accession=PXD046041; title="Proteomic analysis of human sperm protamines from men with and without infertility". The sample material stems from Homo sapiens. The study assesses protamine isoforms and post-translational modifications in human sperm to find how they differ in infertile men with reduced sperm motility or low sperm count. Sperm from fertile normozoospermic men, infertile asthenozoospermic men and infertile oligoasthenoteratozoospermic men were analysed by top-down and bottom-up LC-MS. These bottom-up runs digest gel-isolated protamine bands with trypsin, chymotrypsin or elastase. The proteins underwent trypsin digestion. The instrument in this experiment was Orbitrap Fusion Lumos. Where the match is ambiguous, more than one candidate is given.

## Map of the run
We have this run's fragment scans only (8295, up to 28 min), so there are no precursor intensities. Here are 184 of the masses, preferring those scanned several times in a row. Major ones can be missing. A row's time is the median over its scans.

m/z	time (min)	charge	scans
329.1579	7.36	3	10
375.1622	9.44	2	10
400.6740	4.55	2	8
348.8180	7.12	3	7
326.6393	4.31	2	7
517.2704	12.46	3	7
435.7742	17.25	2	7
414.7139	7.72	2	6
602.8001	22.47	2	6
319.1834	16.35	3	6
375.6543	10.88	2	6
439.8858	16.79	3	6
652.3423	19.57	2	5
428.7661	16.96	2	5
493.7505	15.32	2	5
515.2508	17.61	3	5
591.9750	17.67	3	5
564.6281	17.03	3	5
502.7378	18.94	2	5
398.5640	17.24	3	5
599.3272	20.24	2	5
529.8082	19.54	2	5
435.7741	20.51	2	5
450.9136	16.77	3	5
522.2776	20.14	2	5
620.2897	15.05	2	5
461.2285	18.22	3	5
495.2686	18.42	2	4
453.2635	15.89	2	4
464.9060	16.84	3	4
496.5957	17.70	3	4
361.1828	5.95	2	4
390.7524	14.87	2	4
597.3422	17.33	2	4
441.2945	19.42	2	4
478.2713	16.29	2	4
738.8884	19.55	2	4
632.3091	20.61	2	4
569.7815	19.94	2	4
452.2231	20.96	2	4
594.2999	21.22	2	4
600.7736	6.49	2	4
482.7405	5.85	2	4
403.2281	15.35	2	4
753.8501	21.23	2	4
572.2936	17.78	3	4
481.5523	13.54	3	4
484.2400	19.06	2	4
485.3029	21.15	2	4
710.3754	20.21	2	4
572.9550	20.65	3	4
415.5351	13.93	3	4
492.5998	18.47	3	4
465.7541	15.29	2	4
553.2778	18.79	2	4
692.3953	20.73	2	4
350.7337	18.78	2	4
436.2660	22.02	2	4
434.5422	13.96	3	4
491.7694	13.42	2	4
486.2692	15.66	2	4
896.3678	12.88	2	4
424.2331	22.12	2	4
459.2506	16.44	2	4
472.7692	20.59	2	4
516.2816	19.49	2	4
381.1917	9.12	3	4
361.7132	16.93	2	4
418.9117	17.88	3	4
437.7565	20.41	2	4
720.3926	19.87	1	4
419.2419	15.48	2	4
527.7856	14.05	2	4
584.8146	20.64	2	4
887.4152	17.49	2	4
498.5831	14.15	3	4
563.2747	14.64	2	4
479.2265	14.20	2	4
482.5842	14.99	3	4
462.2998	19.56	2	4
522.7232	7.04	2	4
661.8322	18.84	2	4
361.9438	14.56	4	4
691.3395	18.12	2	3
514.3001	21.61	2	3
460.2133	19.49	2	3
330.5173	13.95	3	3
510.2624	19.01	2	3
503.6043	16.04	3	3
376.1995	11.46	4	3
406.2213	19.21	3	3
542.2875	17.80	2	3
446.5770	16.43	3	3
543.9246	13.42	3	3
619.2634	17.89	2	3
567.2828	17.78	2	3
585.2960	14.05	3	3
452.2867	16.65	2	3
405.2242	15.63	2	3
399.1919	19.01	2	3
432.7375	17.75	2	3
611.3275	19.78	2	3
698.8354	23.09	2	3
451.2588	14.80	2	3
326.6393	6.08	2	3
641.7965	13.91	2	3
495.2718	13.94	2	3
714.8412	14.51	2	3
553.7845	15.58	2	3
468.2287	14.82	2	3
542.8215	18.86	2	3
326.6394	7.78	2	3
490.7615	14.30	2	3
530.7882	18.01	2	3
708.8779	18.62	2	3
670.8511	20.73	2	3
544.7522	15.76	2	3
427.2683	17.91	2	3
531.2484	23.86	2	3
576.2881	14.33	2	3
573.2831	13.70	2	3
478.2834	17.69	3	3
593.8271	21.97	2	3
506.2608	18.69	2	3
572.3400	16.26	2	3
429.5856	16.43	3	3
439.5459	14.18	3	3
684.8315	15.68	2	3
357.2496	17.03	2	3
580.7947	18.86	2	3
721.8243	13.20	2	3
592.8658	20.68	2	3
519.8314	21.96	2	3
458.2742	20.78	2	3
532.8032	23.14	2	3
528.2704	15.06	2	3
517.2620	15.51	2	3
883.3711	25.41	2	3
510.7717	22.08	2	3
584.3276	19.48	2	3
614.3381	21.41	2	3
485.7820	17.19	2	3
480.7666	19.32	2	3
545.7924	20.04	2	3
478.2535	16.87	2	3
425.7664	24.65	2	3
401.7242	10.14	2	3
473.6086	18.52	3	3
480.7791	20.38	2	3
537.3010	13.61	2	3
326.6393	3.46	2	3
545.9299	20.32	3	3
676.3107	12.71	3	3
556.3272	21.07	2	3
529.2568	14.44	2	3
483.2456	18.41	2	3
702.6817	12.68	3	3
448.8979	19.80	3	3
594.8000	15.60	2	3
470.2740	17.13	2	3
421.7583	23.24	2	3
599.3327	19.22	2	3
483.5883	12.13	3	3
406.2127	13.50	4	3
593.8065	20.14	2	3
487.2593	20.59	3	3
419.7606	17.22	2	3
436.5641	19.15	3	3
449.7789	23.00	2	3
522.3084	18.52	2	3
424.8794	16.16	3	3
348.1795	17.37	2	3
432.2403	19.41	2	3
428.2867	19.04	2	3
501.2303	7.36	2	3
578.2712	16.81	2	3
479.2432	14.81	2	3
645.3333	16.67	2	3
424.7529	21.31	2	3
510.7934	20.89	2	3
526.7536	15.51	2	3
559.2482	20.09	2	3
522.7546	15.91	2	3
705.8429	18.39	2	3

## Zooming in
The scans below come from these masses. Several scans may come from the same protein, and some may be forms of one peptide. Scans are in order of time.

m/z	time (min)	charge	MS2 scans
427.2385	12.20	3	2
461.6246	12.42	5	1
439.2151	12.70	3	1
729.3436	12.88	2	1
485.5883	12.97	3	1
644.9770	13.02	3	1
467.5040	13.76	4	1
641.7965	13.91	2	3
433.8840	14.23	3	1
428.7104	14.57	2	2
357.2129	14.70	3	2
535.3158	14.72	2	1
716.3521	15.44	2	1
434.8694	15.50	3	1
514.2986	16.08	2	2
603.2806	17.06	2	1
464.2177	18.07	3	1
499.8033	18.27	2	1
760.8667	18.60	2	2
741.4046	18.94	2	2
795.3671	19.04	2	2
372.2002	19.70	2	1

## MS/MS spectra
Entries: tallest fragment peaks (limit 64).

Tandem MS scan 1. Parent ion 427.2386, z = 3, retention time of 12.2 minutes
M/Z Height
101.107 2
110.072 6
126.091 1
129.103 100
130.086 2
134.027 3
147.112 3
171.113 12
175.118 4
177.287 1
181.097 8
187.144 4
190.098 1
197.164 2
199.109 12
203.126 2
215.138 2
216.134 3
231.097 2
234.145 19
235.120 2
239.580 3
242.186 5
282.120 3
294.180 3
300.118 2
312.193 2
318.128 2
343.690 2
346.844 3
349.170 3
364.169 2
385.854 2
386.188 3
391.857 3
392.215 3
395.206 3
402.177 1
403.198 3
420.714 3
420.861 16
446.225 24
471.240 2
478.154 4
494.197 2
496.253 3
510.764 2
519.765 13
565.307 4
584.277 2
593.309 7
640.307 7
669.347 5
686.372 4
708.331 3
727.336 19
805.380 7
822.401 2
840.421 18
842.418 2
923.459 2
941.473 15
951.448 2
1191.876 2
ID: IKPTISGHPDSK
Match probability: 99%
Alternatives: none close
From: Sperm acrosome developmental regulator (SPACDR, Q8IZ16)
What each peak is: imm K (101.107), imm H (110.072), y1-H2O (129.103), y1-NH3 (130.086), y1 (147.112), y2-H2O (216.134), y2 (234.145), b2 (242.186), internal SGH (282.120), internal PDS (300.118), b6-NH3^2 (312.193), y10^3 (346.844), y3 (349.170), y7^2 (364.169), internal ISGH (395.206), y8^2 (420.714), y4 (446.225), y9^2 (471.240), y10-H2O^2 (510.764), y10^2 (519.765), internal PTISGH (593.309), y6 (640.307), y7 (727.336), y8 (840.421), y9-H2O (923.459), y9 (941.473)

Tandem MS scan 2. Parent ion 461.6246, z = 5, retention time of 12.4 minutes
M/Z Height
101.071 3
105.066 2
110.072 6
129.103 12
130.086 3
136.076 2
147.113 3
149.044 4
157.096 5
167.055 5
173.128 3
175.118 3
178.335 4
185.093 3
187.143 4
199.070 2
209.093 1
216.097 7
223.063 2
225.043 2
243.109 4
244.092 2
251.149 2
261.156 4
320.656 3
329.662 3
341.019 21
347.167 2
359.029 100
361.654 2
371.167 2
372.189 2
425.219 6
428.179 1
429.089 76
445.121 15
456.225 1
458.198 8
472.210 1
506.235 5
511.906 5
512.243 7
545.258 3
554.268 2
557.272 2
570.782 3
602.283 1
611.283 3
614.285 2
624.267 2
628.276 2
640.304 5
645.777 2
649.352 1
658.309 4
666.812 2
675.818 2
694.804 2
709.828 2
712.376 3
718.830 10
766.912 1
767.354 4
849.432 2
ID: SQNQVTIPSQDQEHGHKENK
Match probability: 99%
Alternatives: none close
From: Semenogelin-2 (SEMG2, Q02383)
What each peak is: imm Q (101.071), imm H (110.072), y1-H2O (129.103), y1-NH3 (130.086), y1 (147.113), b2-NH3 (199.070), b2 (216.097), y2 (261.156), internal QNQ (371.167), y3-H2O (372.189), y7^2 (425.219), internal PSQD (428.179), b4 (458.198), y13^3 (511.906), y13^3 iso1 (512.243), y9-NH3^2 (545.258), b5 (557.272), y10-H2O^2 (602.283), y10^2 (611.283), b6-H2O (640.304), b6 (658.309), y12-H2O^2 (709.828), y6 (712.376), y12^2 (718.830), y13^2 (767.354), y7 (849.432)

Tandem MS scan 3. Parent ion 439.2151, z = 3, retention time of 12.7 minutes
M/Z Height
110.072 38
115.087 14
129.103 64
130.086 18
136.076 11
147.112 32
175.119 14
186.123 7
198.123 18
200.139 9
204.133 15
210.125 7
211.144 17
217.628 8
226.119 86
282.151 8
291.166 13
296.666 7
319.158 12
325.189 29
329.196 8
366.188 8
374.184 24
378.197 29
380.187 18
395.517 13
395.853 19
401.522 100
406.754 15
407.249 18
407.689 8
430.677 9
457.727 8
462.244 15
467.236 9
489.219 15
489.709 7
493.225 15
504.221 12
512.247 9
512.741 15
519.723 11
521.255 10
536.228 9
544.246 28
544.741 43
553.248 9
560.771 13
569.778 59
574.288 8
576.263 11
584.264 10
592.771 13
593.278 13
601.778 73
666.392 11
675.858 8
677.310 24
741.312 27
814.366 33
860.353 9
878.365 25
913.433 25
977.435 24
ID: IPQVHTM[Oxidation]DSSGK
Match probability: 99%
Alternatives: none close
From: Isoform 2 of Testis-expressed basic protein 1 (TSBP1, Q5SRN2-2) (or a close relative)
What each peak is: imm H (110.072), y1-H2O (129.103), y1-NH3 (130.086), y1 (147.112), y2-H2O (186.123), y2 (204.133), b2 (211.144), y3 (291.166), internal PQV (325.189), y4 (378.197), y11^3 (401.522), y8-H2O^2 (430.677), internal PQVH (462.244), y9^2 (489.219), y5 (493.225), y10-H2O^2 (544.246), y10-NH3^2 (544.741), y10^2 (553.248), y11-CH4SO^2 (569.778), b11-H2O^2 (576.263), y11-H2O^2 (592.771), y11-H2O^2 iso1 (593.278), y11^2 (601.778), y7-CH4SO (677.310), y7 (741.312), y8-CH4SO (814.366), y8-H2O (860.353), y8 (878.365), y9-CH4SO (913.433), y9 (977.435)

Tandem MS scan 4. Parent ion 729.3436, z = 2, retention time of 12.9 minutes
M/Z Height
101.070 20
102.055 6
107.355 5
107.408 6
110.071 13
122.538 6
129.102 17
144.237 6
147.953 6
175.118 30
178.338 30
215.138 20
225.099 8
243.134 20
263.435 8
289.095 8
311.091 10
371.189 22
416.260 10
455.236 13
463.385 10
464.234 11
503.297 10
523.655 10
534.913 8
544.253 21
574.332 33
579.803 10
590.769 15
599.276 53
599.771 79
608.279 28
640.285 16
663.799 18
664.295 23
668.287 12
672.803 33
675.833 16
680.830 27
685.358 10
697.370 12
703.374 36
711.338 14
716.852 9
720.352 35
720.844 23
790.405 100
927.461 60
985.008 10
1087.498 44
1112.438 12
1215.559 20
ID: LEQC[Carbamidomethyl]HSEASLQR
Match probability: 99%
Alternatives: none close
From: Acrosin-binding protein (ACRBP, Q8NEB7)
What each peak is: imm Q (101.070), imm E (102.055), imm H (110.071), y1 (175.118), a2 (215.138), internal HS (225.099), b2 (243.134), internal QC[Carbamidomethyl] (289.095), b3 (371.189), y3 (416.260), y8-H2O^2 (455.236), y8^2 (464.234), y4 (503.297), y9^2 (544.253), y5 (574.332), y10-H2O^2 (599.276), y10-NH3^2 (599.771), y10^2 (608.279), a5 (640.285), y11-H2O^2 (663.799), y11-NH3^2 (664.295), b5 (668.287), y11^2 (672.803), y6-H2O (685.358), y6 (703.374), y7 (790.405), y8 (927.461), y9 (1087.498), y10 (1215.559)

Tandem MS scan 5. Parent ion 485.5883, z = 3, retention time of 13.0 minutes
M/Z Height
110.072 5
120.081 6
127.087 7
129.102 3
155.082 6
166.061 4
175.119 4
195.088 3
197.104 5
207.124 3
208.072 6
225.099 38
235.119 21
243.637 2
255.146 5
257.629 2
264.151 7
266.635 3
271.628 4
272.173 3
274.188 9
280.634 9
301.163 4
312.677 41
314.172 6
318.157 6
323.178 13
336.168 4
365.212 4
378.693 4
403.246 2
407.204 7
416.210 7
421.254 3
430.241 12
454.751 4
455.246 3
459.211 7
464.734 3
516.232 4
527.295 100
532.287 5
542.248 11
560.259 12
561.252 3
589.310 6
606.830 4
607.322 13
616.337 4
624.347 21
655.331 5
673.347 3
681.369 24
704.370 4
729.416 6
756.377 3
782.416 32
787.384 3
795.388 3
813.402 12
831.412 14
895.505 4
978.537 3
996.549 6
ID: SHPHTITGPPSAPR
Match probability: 99%
Alternatives: none close
From: Isoform 2 of Testis-expressed basic protein 1 (TSBP1, Q5SRN2-2)
What each peak is: imm H (110.072), internal GP-CO (127.087), internal GP (155.082), y1 (175.119), a2 (197.104), internal HP-CO (207.124), b2 (225.099), internal HP (235.119), y2-NH3 (255.146), y5^2 (264.151), b5-H2O^2 (271.628), y2 (272.173), b5^2 (280.634), y6^2 (312.677), internal PHT-H2O (318.157), internal PHT (336.168), b7-H2O^2 (378.693), b8-H2O^2 (407.204), b8^2 (416.210), y4 (430.241), b4 (459.211), b9^2 (464.734), y5 (527.295), b5-H2O (542.248), b5 (560.259), y12-H2O^2 (606.830), y6-NH3 (607.322), y6 (624.347), b6-H2O (655.331), b6 (673.347), y7 (681.369), b7-H2O (756.377), y8 (782.416), b8-H2O (813.402), b8 (831.412), y9 (895.505), y10-H2O (978.537), y10 (996.549)

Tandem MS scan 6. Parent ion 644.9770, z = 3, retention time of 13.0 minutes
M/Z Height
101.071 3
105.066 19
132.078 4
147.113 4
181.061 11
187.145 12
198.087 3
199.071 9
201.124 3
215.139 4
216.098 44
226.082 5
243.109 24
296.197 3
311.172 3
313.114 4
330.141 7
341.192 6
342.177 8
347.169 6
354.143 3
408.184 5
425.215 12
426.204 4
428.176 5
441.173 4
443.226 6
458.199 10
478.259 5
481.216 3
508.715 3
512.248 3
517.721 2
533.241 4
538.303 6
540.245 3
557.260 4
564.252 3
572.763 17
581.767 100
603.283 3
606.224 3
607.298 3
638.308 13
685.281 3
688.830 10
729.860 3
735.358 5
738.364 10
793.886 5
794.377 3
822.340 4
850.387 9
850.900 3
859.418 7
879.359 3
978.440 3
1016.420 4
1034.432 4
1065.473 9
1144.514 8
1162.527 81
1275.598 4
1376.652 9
Against scan 2, this peptide measures about 371.18 Da lighter. Shared peaks include that scan's b2, b4, b5 and y1. Shifted by that mass, divided by the ion's charge: that scan's y6 to 341.192 (y3 here), y7 to 478.259 (y4 here), y12^2 to 533.241 (y9^2 here), y13^2 to 581.767 (y10^2 here).
ID: SQNQVTIPSQDQEHGHK
Match probability: 99%
Alternatives: none close
From: Semenogelin-2 (SEMG2, Q02383)
What each peak is: imm Q (101.071), y1 (147.113), internal TI-CO (187.145), b2-H2O (198.087), b2-NH3 (199.071), internal VT (201.124), internal TI (215.139), b2 (216.098), internal QN (243.109), b3-NH3 (313.114), b3 (330.141), y3 (341.192), internal NQV (342.177), internal PSQD (428.176), b4-NH3 (441.173), internal NQVT (443.226), b4 (458.199), y4 (478.259), y8-NH3^2 (481.216), y9^2 (533.241), b5-NH3 (540.245), b5 (557.260), y10-H2O^2 (572.763), y10^2 (581.767), y5 (607.298), y11^2 (638.308), internal PSQDQE (685.281), y12^2 (688.830), y13-NH3^2 (729.860), y6 (735.358), y13^2 (738.364), y14-NH3^2 (793.886), y7 (850.387), y15-NH3^2 (850.900), y15^2 (859.418), y8 (978.440), y9 (1065.473), y10-H2O (1144.514), y10 (1162.527), y11 (1275.598), y12 (1376.652)

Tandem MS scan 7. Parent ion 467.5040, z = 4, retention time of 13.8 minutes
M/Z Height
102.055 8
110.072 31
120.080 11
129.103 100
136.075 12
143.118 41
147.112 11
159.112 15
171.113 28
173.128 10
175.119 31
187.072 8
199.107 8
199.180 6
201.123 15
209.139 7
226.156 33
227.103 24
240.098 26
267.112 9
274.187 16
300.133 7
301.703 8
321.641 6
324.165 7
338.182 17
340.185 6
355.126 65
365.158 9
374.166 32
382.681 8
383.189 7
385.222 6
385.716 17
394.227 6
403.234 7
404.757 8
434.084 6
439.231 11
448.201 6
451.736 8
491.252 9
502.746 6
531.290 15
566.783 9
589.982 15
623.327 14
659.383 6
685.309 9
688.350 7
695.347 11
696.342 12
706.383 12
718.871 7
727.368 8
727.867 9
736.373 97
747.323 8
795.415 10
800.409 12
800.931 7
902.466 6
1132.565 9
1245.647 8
ID: VAPKPELTEDQKQEVR
Match probability: 99%
Alternatives: none close
From: Centrin-1 (CETN1, Q12798)
What each peak is: imm E (102.055), a2 (143.118), b2 (171.113), y1 (175.119), y2 (274.187), internal PEL (340.185), y3-H2O (385.222), y6-NH3^2 (385.716), y6^2 (394.227), y3 (403.234), y7^2 (451.736), y12^3 (491.252), y4 (531.290), y9^2 (566.783), y15^3 (589.982), y10^2 (623.327), y5 (659.383), internal PELTED (685.309), y12-H2O^2 (727.368), y12-NH3^2 (727.867), y12^2 (736.373), y7 (902.466), y9 (1132.565), y10 (1245.647)

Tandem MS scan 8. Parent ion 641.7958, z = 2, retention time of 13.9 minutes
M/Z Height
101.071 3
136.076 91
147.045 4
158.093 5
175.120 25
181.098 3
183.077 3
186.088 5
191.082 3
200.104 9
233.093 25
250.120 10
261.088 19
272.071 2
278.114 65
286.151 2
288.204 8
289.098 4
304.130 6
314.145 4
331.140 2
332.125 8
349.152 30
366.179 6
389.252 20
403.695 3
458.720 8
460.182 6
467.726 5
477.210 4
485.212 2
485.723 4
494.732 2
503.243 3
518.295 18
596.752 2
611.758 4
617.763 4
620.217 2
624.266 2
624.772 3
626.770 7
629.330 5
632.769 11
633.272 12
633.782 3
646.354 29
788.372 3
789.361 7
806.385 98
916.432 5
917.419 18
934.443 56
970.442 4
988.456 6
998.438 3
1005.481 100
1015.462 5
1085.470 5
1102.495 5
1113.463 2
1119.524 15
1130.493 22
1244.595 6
ID: YNAQC[Carbamidomethyl]QETIR
Match probability: 99%
Alternatives: none close
From: Midkine (MDK, P21741)
What each peak is: imm Q (101.071), imm Y (136.076), y1-NH3 (158.093), y1 (175.120), internal NA (186.088), internal AQ (200.104), a2 (250.120), b2-NH3 (261.088), b2 (278.114), y2 (288.204), internal QC[Carbamidomethyl] (289.098), internal NAQ (314.145), b3-H2O (331.140), b3-NH3 (332.125), b3 (349.152), y3 (389.252), y6^2 (403.695), y7-H2O^2 (458.720), b4-NH3 (460.182), y7^2 (467.726), b4 (477.210), y8-NH3^2 (494.732), y8^2 (503.243), y4 (518.295), b5-NH3 (620.217), y5-NH3 (629.330), y5 (646.354), y6-H2O (788.372), y6-NH3 (789.361), y6 (806.385), y7-H2O (916.432), y7-NH3 (917.419), y7 (934.443), y8-NH3 (988.456), y8 (1005.481), y9-NH3 (1102.495), y9 (1119.524)

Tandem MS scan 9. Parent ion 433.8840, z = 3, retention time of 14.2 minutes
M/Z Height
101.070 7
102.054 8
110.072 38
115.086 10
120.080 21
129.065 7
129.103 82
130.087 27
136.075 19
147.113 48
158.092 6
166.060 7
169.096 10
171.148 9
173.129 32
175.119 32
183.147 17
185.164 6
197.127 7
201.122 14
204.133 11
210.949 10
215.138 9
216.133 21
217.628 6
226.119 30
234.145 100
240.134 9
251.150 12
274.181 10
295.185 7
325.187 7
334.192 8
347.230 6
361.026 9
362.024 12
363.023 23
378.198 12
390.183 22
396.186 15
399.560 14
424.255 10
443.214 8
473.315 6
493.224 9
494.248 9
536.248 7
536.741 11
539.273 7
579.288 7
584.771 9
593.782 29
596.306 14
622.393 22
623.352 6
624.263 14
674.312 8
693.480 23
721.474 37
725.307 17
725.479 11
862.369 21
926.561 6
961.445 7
Compared with scan 3, the neutral mass is about 15.99 Da lighter. Shared peaks include that scan's y1, y2, y4 and y5. Moved by the same mass, divided by the ion's charge: that scan's y7 to 725.307, y8 to 862.369, y9 to 961.445, y11^2 to 593.782, y11^3 to 396.186.
ID: IPQVHTMDSSGK
Match probability: 99%
Alternatives: none close
From: Isoform 2 of Testis-expressed basic protein 1 (TSBP1, Q5SRN2-2) (or a close relative)
What each peak is: imm Q (101.070), imm H (110.072), y1-H2O (129.103), y1-NH3 (130.087), y1 (147.113), a2 (183.147), y2 (204.133), internal PQV (325.187), y4 (378.198), y11^3 (396.186), y5 (493.224), y10-H2O^2 (536.248), y10-NH3^2 (536.741), y11-H2O^2 (584.771), y11^2 (593.782), y6 (624.263), y7 (725.307), y8 (862.369), y9 (961.445)

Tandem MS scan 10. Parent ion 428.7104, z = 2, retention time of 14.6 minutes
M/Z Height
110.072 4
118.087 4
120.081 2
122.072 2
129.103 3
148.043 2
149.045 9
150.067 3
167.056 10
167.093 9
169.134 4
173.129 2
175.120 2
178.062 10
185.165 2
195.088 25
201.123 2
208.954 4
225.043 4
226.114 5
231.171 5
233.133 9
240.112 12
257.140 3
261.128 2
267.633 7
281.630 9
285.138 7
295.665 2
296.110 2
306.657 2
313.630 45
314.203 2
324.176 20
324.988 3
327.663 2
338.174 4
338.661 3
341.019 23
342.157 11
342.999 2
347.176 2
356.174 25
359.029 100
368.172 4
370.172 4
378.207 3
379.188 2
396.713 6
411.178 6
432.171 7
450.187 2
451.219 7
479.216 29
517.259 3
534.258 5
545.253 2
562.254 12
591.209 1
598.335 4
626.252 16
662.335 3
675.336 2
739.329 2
ID: GHFHM[Oxidation]IV
Match probability: 95%
Alternatives: none close
From: Semenogelin-2 (SEMG2, Q02383)
What each peak is: imm H (110.072), y1 (118.087), imm F (120.081), a2 (167.093), b2 (195.088), y2 (231.171), b4^2 (240.112), b5^2 (313.630), b3 (342.157), b6^2 (370.172), y3 (378.207), prec-CH4SO^2 (396.713), internal FHM[Oxidation] (432.171), a4 (451.219), b4 (479.216), internal FHM[Oxidation]I (545.253), b5-CH4SO (562.254), y5-CH4SO (598.335), b5 (626.252), y5 (662.335), b6-CH4SO (675.336), b6 (739.329)

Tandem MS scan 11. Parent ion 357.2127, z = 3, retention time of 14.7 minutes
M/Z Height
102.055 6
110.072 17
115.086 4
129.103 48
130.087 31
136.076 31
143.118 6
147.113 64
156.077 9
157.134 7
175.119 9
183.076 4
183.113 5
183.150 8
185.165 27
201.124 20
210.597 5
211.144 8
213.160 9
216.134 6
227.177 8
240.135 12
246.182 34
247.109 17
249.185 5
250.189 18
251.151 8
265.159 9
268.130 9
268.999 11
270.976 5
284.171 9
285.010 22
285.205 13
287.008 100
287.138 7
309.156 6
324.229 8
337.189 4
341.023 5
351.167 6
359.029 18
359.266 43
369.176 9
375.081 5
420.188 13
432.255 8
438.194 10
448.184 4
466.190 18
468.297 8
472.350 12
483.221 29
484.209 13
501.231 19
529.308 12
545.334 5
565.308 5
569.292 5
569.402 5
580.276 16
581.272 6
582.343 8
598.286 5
ID: EKENPLLVK
Match probability: 99%
Alternatives: none close
From: Spermatogenesis-associated protein 32 (SPATA32, Q96LK8)
What each peak is: a1 (102.055), y1-H2O (129.103), y1-NH3 (130.087), y1 (147.113), b2-H2O (240.135), y2 (246.182), y5^2 (285.205), internal PLL (324.229), y3 (359.266), b3-H2O (369.176), y4 (472.350), b4-H2O (483.221), b4-NH3 (484.209), b4 (501.231), y5 (569.402), b5-H2O (580.276), b5 (598.286)

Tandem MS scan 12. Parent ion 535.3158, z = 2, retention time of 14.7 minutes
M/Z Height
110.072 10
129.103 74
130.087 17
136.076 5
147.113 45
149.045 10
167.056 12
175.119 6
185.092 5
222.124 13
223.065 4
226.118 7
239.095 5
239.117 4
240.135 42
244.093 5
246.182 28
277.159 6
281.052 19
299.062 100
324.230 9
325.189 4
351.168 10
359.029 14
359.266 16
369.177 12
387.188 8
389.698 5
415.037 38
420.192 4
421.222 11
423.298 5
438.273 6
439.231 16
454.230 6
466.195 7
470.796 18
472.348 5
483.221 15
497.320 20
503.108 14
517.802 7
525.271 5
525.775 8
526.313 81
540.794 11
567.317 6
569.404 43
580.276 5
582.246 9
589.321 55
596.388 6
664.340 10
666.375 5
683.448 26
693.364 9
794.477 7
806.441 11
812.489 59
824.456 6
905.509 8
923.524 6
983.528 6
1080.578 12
The same neutral mass as scan 11, in a different charge state and at about the same time. The peaks in common include scan 11's y1, y2, y3, y4 and y5.
ID: EKENPLLVK
Match probability: 99%
Alternatives: none close
From: Spermatogenesis-associated protein 32 (SPATA32, Q96LK8)
What each peak is: y1-H2O (129.103), y1-NH3 (130.087), y1 (147.113), b2-H2O (240.135), internal EN (244.093), y2 (246.182), internal PLL (324.230), internal NPL (325.189), y3 (359.266), b3-H2O (369.177), b3 (387.188), internal PLLV (423.298), internal NPLL (438.273), internal ENPL (454.230), y8^2 (470.796), y4 (472.348), b4-H2O (483.221), prec-H2O^2 (526.313), y5 (569.404), b5-H2O (580.276), y6 (683.448), b6-H2O (693.364), y7-H2O (794.477), b7-H2O (806.441), y7 (812.489), b7 (824.456), b8-H2O (905.509), b8 (923.524)

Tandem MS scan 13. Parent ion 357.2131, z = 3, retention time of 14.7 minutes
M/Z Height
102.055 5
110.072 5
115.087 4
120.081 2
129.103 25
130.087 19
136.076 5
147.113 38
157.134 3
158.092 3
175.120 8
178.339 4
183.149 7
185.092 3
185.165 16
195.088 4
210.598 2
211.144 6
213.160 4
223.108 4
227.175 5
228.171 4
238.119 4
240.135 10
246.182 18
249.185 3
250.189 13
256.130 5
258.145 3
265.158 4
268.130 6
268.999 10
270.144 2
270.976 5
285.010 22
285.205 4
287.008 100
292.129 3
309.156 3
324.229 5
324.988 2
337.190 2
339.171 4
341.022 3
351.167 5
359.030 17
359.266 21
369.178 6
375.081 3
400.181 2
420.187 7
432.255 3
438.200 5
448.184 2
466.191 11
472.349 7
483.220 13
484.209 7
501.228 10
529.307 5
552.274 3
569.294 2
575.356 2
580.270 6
The same neutral mass as scan 12, in a different charge state and at about the same time. Recurring here: scan 12's y1, y2, y3 and y4.
ID: EKENPLLVK
Match probability: 99%
Alternatives: none close
From: Spermatogenesis-associated protein 32 (SPATA32, Q96LK8)
What each peak is: a1 (102.055), y1-H2O (129.103), y1-NH3 (130.087), y1 (147.113), b3-H2O^2 (185.092), y2-H2O (228.171), b2-H2O (240.135), y2 (246.182), b2 (258.145), y5^2 (285.205), internal PLL (324.229), y3 (359.266), b3-H2O (369.178), y4 (472.349), b4-H2O (483.220), b4-NH3 (484.209), b4 (501.228), b5-H2O (580.270)

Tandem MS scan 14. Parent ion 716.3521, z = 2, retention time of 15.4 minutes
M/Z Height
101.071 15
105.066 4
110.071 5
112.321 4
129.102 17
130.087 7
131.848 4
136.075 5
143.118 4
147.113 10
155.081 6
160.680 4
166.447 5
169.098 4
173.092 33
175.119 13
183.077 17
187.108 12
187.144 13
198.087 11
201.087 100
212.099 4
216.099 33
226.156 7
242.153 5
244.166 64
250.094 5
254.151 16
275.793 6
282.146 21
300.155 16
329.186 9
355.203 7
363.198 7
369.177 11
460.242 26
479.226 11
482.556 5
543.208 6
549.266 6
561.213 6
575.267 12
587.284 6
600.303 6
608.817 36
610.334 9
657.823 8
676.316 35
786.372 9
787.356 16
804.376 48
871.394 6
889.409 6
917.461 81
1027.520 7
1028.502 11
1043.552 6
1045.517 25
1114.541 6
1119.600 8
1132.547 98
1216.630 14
ID: EAVSQLQTDSEPK
Match probability: 99%
Alternatives: none close
From: Acrosin-binding protein (ACRBP, Q8NEB7)
What each peak is: imm Q (101.071), y1-H2O (129.102), y1-NH3 (130.087), y1 (147.113), internal VS-H2O (169.098), a2 (173.092), b2-H2O (183.077), internal VS (187.108), internal SQ-H2O (198.087), b2 (201.087), internal SQ (216.099), y2-H2O (226.156), y2 (244.166), b3-H2O (282.146), b3 (300.155), y3-H2O (355.203), b4-H2O (369.177), y4 (460.242), y5 (575.267), y6 (676.316), y7-H2O (786.372), y7-NH3 (787.356), y7 (804.376), y8 (917.461), y9-NH3 (1028.502), y9 (1045.517), y10-H2O (1114.541), y10 (1132.547)

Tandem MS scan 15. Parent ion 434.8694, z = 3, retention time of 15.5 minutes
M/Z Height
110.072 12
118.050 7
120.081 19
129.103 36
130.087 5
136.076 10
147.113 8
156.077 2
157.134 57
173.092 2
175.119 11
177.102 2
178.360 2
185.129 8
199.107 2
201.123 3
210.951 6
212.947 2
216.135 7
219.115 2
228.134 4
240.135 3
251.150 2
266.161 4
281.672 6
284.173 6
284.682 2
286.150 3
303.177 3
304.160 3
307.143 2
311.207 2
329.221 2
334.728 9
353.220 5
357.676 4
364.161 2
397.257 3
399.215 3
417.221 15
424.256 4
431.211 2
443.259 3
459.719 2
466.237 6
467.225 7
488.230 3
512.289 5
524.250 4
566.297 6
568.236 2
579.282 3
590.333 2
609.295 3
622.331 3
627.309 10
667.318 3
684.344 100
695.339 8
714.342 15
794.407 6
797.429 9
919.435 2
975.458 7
ID: none found

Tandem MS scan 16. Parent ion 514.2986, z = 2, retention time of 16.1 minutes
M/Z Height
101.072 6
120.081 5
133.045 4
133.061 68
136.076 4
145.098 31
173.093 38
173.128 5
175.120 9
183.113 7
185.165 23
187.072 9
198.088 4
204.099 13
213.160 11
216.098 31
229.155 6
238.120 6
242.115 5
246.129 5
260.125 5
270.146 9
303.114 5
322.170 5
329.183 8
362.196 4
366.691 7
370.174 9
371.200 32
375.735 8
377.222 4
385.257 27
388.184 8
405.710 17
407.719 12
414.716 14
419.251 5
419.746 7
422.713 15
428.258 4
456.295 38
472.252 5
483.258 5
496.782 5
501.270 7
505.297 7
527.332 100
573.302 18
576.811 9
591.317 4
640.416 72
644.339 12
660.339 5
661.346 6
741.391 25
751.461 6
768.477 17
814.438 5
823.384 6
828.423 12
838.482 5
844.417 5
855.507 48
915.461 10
ID: TASQLAAPIR
Match probability: 99%
Alternatives: none close
From: Isoform 2 of Testis-expressed basic protein 1 (TSBP1, Q5SRN2-2)
What each peak is: imm Q (101.072), a2 (145.098), b2 (173.093), y1 (175.120), internal SQ-H2O (198.088), internal SQ (216.098), b3-H2O (242.115), b3 (260.125), internal SQL (329.183), b4-H2O (370.174), y3 (385.257), b4 (388.184), y8-H2O^2 (419.251), y8-NH3^2 (419.746), y8^2 (428.258), y4 (456.295), b5-H2O (483.258), b5 (501.270), prec-H2O^2 (505.297), y5 (527.332), y6 (640.416), y7 (768.477), y8-NH3 (838.482), y8 (855.507)

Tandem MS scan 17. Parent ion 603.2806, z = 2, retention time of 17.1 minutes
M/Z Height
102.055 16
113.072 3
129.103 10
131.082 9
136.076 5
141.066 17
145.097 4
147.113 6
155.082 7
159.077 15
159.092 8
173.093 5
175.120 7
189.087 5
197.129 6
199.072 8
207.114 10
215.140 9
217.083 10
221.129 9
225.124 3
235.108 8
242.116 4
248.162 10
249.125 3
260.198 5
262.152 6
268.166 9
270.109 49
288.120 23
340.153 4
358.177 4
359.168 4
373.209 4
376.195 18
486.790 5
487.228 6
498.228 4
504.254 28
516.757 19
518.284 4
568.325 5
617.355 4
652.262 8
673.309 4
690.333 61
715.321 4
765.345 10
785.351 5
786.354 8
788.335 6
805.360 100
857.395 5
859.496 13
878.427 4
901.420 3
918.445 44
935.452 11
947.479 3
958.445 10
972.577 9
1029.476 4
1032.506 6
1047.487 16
ID: ASEIDWQNSR
Match probability: 99%
Alternatives: none close
From: Sperm axonemal maintenance protein CFAP97D1 (CFAP97D1, B2RV13)
What each peak is: imm E (102.055), a2 (131.082), b2-H2O (141.066), b2 (159.077), imm W (159.092), y1 (175.120), internal SE-CO (189.087), internal SE-H2O (199.072), internal SE (217.083), y2 (262.152), b3-H2O (270.109), b3 (288.120), y3-NH3 (359.168), y3 (376.195), y4-NH3 (487.228), y4 (504.254), y5-NH3 (673.309), y5 (690.333), y6-NH3 (788.335), y6 (805.360), y7-NH3 (901.420), y7 (918.445), y8-H2O (1029.476), y8 (1047.487)

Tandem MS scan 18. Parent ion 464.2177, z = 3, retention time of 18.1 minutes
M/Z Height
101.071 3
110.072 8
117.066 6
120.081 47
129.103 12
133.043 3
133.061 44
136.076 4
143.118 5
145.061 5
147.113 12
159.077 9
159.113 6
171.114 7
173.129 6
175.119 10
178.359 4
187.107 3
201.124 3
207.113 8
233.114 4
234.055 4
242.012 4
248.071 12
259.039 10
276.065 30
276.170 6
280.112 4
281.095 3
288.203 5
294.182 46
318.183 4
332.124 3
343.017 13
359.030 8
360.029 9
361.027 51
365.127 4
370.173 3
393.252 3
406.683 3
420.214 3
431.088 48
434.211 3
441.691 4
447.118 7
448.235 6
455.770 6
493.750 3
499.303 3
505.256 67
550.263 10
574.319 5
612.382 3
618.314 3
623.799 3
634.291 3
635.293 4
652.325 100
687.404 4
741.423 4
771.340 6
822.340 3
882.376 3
ID: GSFSIQHTYHVD
Match probability: 80%
Alternatives: none close
From: Semenogelin-2 (SEMG2, Q02383), if the peptide is right
What each peak is: imm Q (101.071), imm H (110.072), a2 (117.066), imm F (120.081), imm Y (136.076), b2 (145.061), y2 (233.114), y3 (370.173), y7-NH3^2 (441.691), y9^2 (550.263), y10^2 (623.799), y6 (771.340), y7-NH3 (882.376)

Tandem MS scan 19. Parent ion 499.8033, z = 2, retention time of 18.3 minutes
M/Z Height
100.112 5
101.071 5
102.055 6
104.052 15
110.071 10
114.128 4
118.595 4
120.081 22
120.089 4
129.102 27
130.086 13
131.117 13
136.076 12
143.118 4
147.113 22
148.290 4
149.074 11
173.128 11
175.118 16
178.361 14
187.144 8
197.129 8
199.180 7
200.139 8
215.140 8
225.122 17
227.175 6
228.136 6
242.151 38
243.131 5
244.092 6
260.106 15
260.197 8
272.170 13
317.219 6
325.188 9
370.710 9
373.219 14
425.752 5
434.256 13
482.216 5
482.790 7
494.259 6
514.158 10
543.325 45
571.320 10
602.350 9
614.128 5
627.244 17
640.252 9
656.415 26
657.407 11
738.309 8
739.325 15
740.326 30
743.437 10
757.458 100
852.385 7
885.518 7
ID: IQTLGITPR
Match probability: 99%
Alternatives: none close
From: Adenylate kinase 8 (AK8, Q96MA6)
What each peak is: imm Q (101.071), y1 (175.118), b2-NH3 (225.122), b2 (242.151), y2 (272.170), b3-H2O (325.188), y3 (373.219), y8-H2O^2 (434.256), y5 (543.325), y6 (656.415), y7 (757.458), y8 (885.518)

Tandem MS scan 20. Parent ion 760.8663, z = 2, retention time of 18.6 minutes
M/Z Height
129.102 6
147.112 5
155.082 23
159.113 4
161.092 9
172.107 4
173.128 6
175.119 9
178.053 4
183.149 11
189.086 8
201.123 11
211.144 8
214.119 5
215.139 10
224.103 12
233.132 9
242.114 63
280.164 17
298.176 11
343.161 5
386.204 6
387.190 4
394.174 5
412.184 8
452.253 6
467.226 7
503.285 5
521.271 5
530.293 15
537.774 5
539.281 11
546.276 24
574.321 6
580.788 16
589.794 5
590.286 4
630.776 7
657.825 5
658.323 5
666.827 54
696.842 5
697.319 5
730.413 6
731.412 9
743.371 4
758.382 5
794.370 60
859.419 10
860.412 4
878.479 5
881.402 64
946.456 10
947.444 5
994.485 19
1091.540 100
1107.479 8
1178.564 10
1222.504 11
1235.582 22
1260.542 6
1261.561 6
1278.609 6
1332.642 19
ID: STPGSPLSPTEYER
Match probability: 99%
Alternatives: none close
From: Acrosin-binding protein (ACRBP, Q8NEB7)
What each peak is: internal PG (155.082), a2 (161.092), internal LS-CO (173.128), y1 (175.119), internal PL-CO (183.149), b2 (189.086), internal LS (201.123), internal PL (211.144), internal PGS-H2O (224.103), internal PGS (242.114), internal SPL-H2O (280.164), internal SPL (298.176), b4 (343.161), b5-H2O (412.184), internal PGSPL (452.253), y3 (467.226), internal PGSPLS (539.281), y9^2 (546.276), y10-H2O^2 (580.788), y10^2 (589.794), y12-H2O^2 (657.825), y12-NH3^2 (658.323), y12^2 (666.827), y5 (697.319), y6 (794.370), y7 (881.402), y8 (994.485), y9 (1091.540), y10 (1178.564), y11 (1235.582), y12 (1332.642)

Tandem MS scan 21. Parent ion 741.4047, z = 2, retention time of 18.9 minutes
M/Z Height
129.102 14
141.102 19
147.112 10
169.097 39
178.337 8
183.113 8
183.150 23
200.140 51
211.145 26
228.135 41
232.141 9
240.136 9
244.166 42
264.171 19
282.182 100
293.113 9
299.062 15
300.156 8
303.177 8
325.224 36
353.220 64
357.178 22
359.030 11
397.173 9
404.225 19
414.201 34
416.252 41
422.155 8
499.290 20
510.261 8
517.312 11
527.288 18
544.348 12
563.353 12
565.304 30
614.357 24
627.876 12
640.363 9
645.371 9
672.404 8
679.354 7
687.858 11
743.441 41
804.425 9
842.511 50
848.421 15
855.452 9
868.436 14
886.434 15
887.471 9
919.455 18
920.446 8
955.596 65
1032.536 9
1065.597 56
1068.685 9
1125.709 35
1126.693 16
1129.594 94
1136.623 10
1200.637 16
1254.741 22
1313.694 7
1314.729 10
ID: APLAPLASM[Oxidation]PSSVPK
Match probability: 99%
Alternatives: none close
From: Isoform 2 of Putative protein SPATA31J1 (SPATA31J1, A6NFR6-2) (or a close relative)
What each peak is: y1-H2O (129.102), a2 (141.102), y1 (147.112), b2 (169.097), y2 (244.166), b3-H2O (264.171), b3 (282.182), y3-H2O (325.224), b4 (353.220), y5-H2O (499.290), b6 (563.353), y11^2 (565.304), y6 (614.357), y8 (848.421), y9 (919.455), y10 (1032.536), y11-CH4SO (1065.597), y11 (1129.594), y12 (1200.637), y13 (1313.694)
Likely also present: NLEGIIVAQKPATK, 2+, precursor 741.44. Ions: b2 (228.135), b3 (357.178), b4 (414.201), y4 (416.252), y5 (544.348), b6 (640.363), y6 (672.404), y7 (743.441), y8 (842.511), y9 (955.596), y10 (1068.685), y11 (1125.709), y12 (1254.741)

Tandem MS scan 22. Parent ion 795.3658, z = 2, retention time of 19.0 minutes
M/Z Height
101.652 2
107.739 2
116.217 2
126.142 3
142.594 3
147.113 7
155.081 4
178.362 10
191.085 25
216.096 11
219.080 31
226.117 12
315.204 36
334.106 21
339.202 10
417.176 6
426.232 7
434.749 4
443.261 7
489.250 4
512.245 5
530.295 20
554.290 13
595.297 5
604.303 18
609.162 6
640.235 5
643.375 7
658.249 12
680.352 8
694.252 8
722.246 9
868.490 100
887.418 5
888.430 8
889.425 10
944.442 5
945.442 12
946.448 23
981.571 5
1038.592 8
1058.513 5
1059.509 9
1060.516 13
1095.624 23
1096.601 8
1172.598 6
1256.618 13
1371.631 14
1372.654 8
ID: no peptide assigned

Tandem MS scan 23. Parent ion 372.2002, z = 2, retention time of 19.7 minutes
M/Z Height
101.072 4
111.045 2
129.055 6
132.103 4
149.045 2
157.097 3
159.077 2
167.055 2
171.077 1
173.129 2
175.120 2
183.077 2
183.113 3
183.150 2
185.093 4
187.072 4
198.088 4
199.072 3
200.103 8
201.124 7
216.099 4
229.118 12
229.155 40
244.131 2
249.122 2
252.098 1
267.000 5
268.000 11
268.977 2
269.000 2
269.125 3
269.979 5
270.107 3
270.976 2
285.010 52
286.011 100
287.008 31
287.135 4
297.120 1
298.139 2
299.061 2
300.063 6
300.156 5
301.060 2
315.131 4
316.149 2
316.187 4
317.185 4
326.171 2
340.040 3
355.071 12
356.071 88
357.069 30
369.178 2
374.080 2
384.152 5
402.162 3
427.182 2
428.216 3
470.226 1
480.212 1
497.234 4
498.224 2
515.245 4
ID: LDAQSPL
Match probability: 95%
Alternatives: none close
From: Sperm acrosome developmental regulator (SPACDR, Q8IZ16)
What each peak is: imm Q (101.072), y1 (132.103), a2 (201.124), b2 (229.118), y2 (229.155), b3 (300.156), y3 (316.187), b4 (428.216), b5-H2O (497.234), b5-NH3 (498.224), b5 (515.245)

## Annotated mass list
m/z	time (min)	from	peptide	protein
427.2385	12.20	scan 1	IKPTISGHPDSK	SPACDR
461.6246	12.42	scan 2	SQNQVTIPSQDQEHGHKENK	SEMG2
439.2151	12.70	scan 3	IPQVHTM[Oxidation]DSSGK	TSBP1 (or a close relative)
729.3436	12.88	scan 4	LEQC[Carbamidomethyl]HSEASLQR	ACRBP
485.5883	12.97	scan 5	SHPHTITGPPSAPR	TSBP1
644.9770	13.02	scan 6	SQNQVTIPSQDQEHGHK	SEMG2
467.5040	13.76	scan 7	VAPKPELTEDQKQEVR	CETN1
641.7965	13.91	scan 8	YNAQC[Carbamidomethyl]QETIR	MDK
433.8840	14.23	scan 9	IPQVHTMDSSGK	TSBP1 (or a close relative)
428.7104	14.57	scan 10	GHFHM[Oxidation]IV	SEMG2
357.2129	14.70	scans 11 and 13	EKENPLLVK	SPATA32
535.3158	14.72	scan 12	EKENPLLVK	SPATA32
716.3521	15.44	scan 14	EAVSQLQTDSEPK	ACRBP
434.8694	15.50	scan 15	unknown	-
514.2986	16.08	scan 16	TASQLAAPIR	TSBP1
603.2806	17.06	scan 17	ASEIDWQNSR	CFAP97D1
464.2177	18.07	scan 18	GSFSIQHTYHVD (uncertain)	SEMG2, if the peptide is right
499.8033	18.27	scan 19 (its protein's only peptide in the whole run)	IQTLGITPR	AK8 (rests on one peptide)
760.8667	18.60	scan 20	STPGSPLSPTEYER	ACRBP
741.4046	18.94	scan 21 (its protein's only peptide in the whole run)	APLAPLASM[Oxidation]PSSVPK	SPATA31J1 (or a close relative) (rests on one peptide)
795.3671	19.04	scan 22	unknown	-
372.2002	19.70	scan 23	LDAQSPL	SPACDR

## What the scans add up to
- Scans 1 and 23: 2 peptides of Sperm acrosome developmental regulator (SPACDR, Q8IZ16). These scans cover residues 29-40 and 200-206 of its 206 residues.
- Scans 2, 6 and 10: 3 peptides of Semenogelin-2 (SEMG2, Q02383). These scans cover residues 121-127 and 446-465 of its 582 residues. Scan 18 may belong here too.
- Scans 3, 5, 9 and 16: 3 peptides of Isoform 2 of Testis-expressed basic protein 1 (TSBP1, Q5SRN2-2). These scans cover residues 158-171 and 184-205 of its 562 residues. 1 of the peptides could also come from a close relative.
- Scans 4, 14 and 20: 3 peptides of Acrosin-binding protein (ACRBP, Q8NEB7). These scans cover residues 32-45, 243-255 and 382-393 of its 543 residues.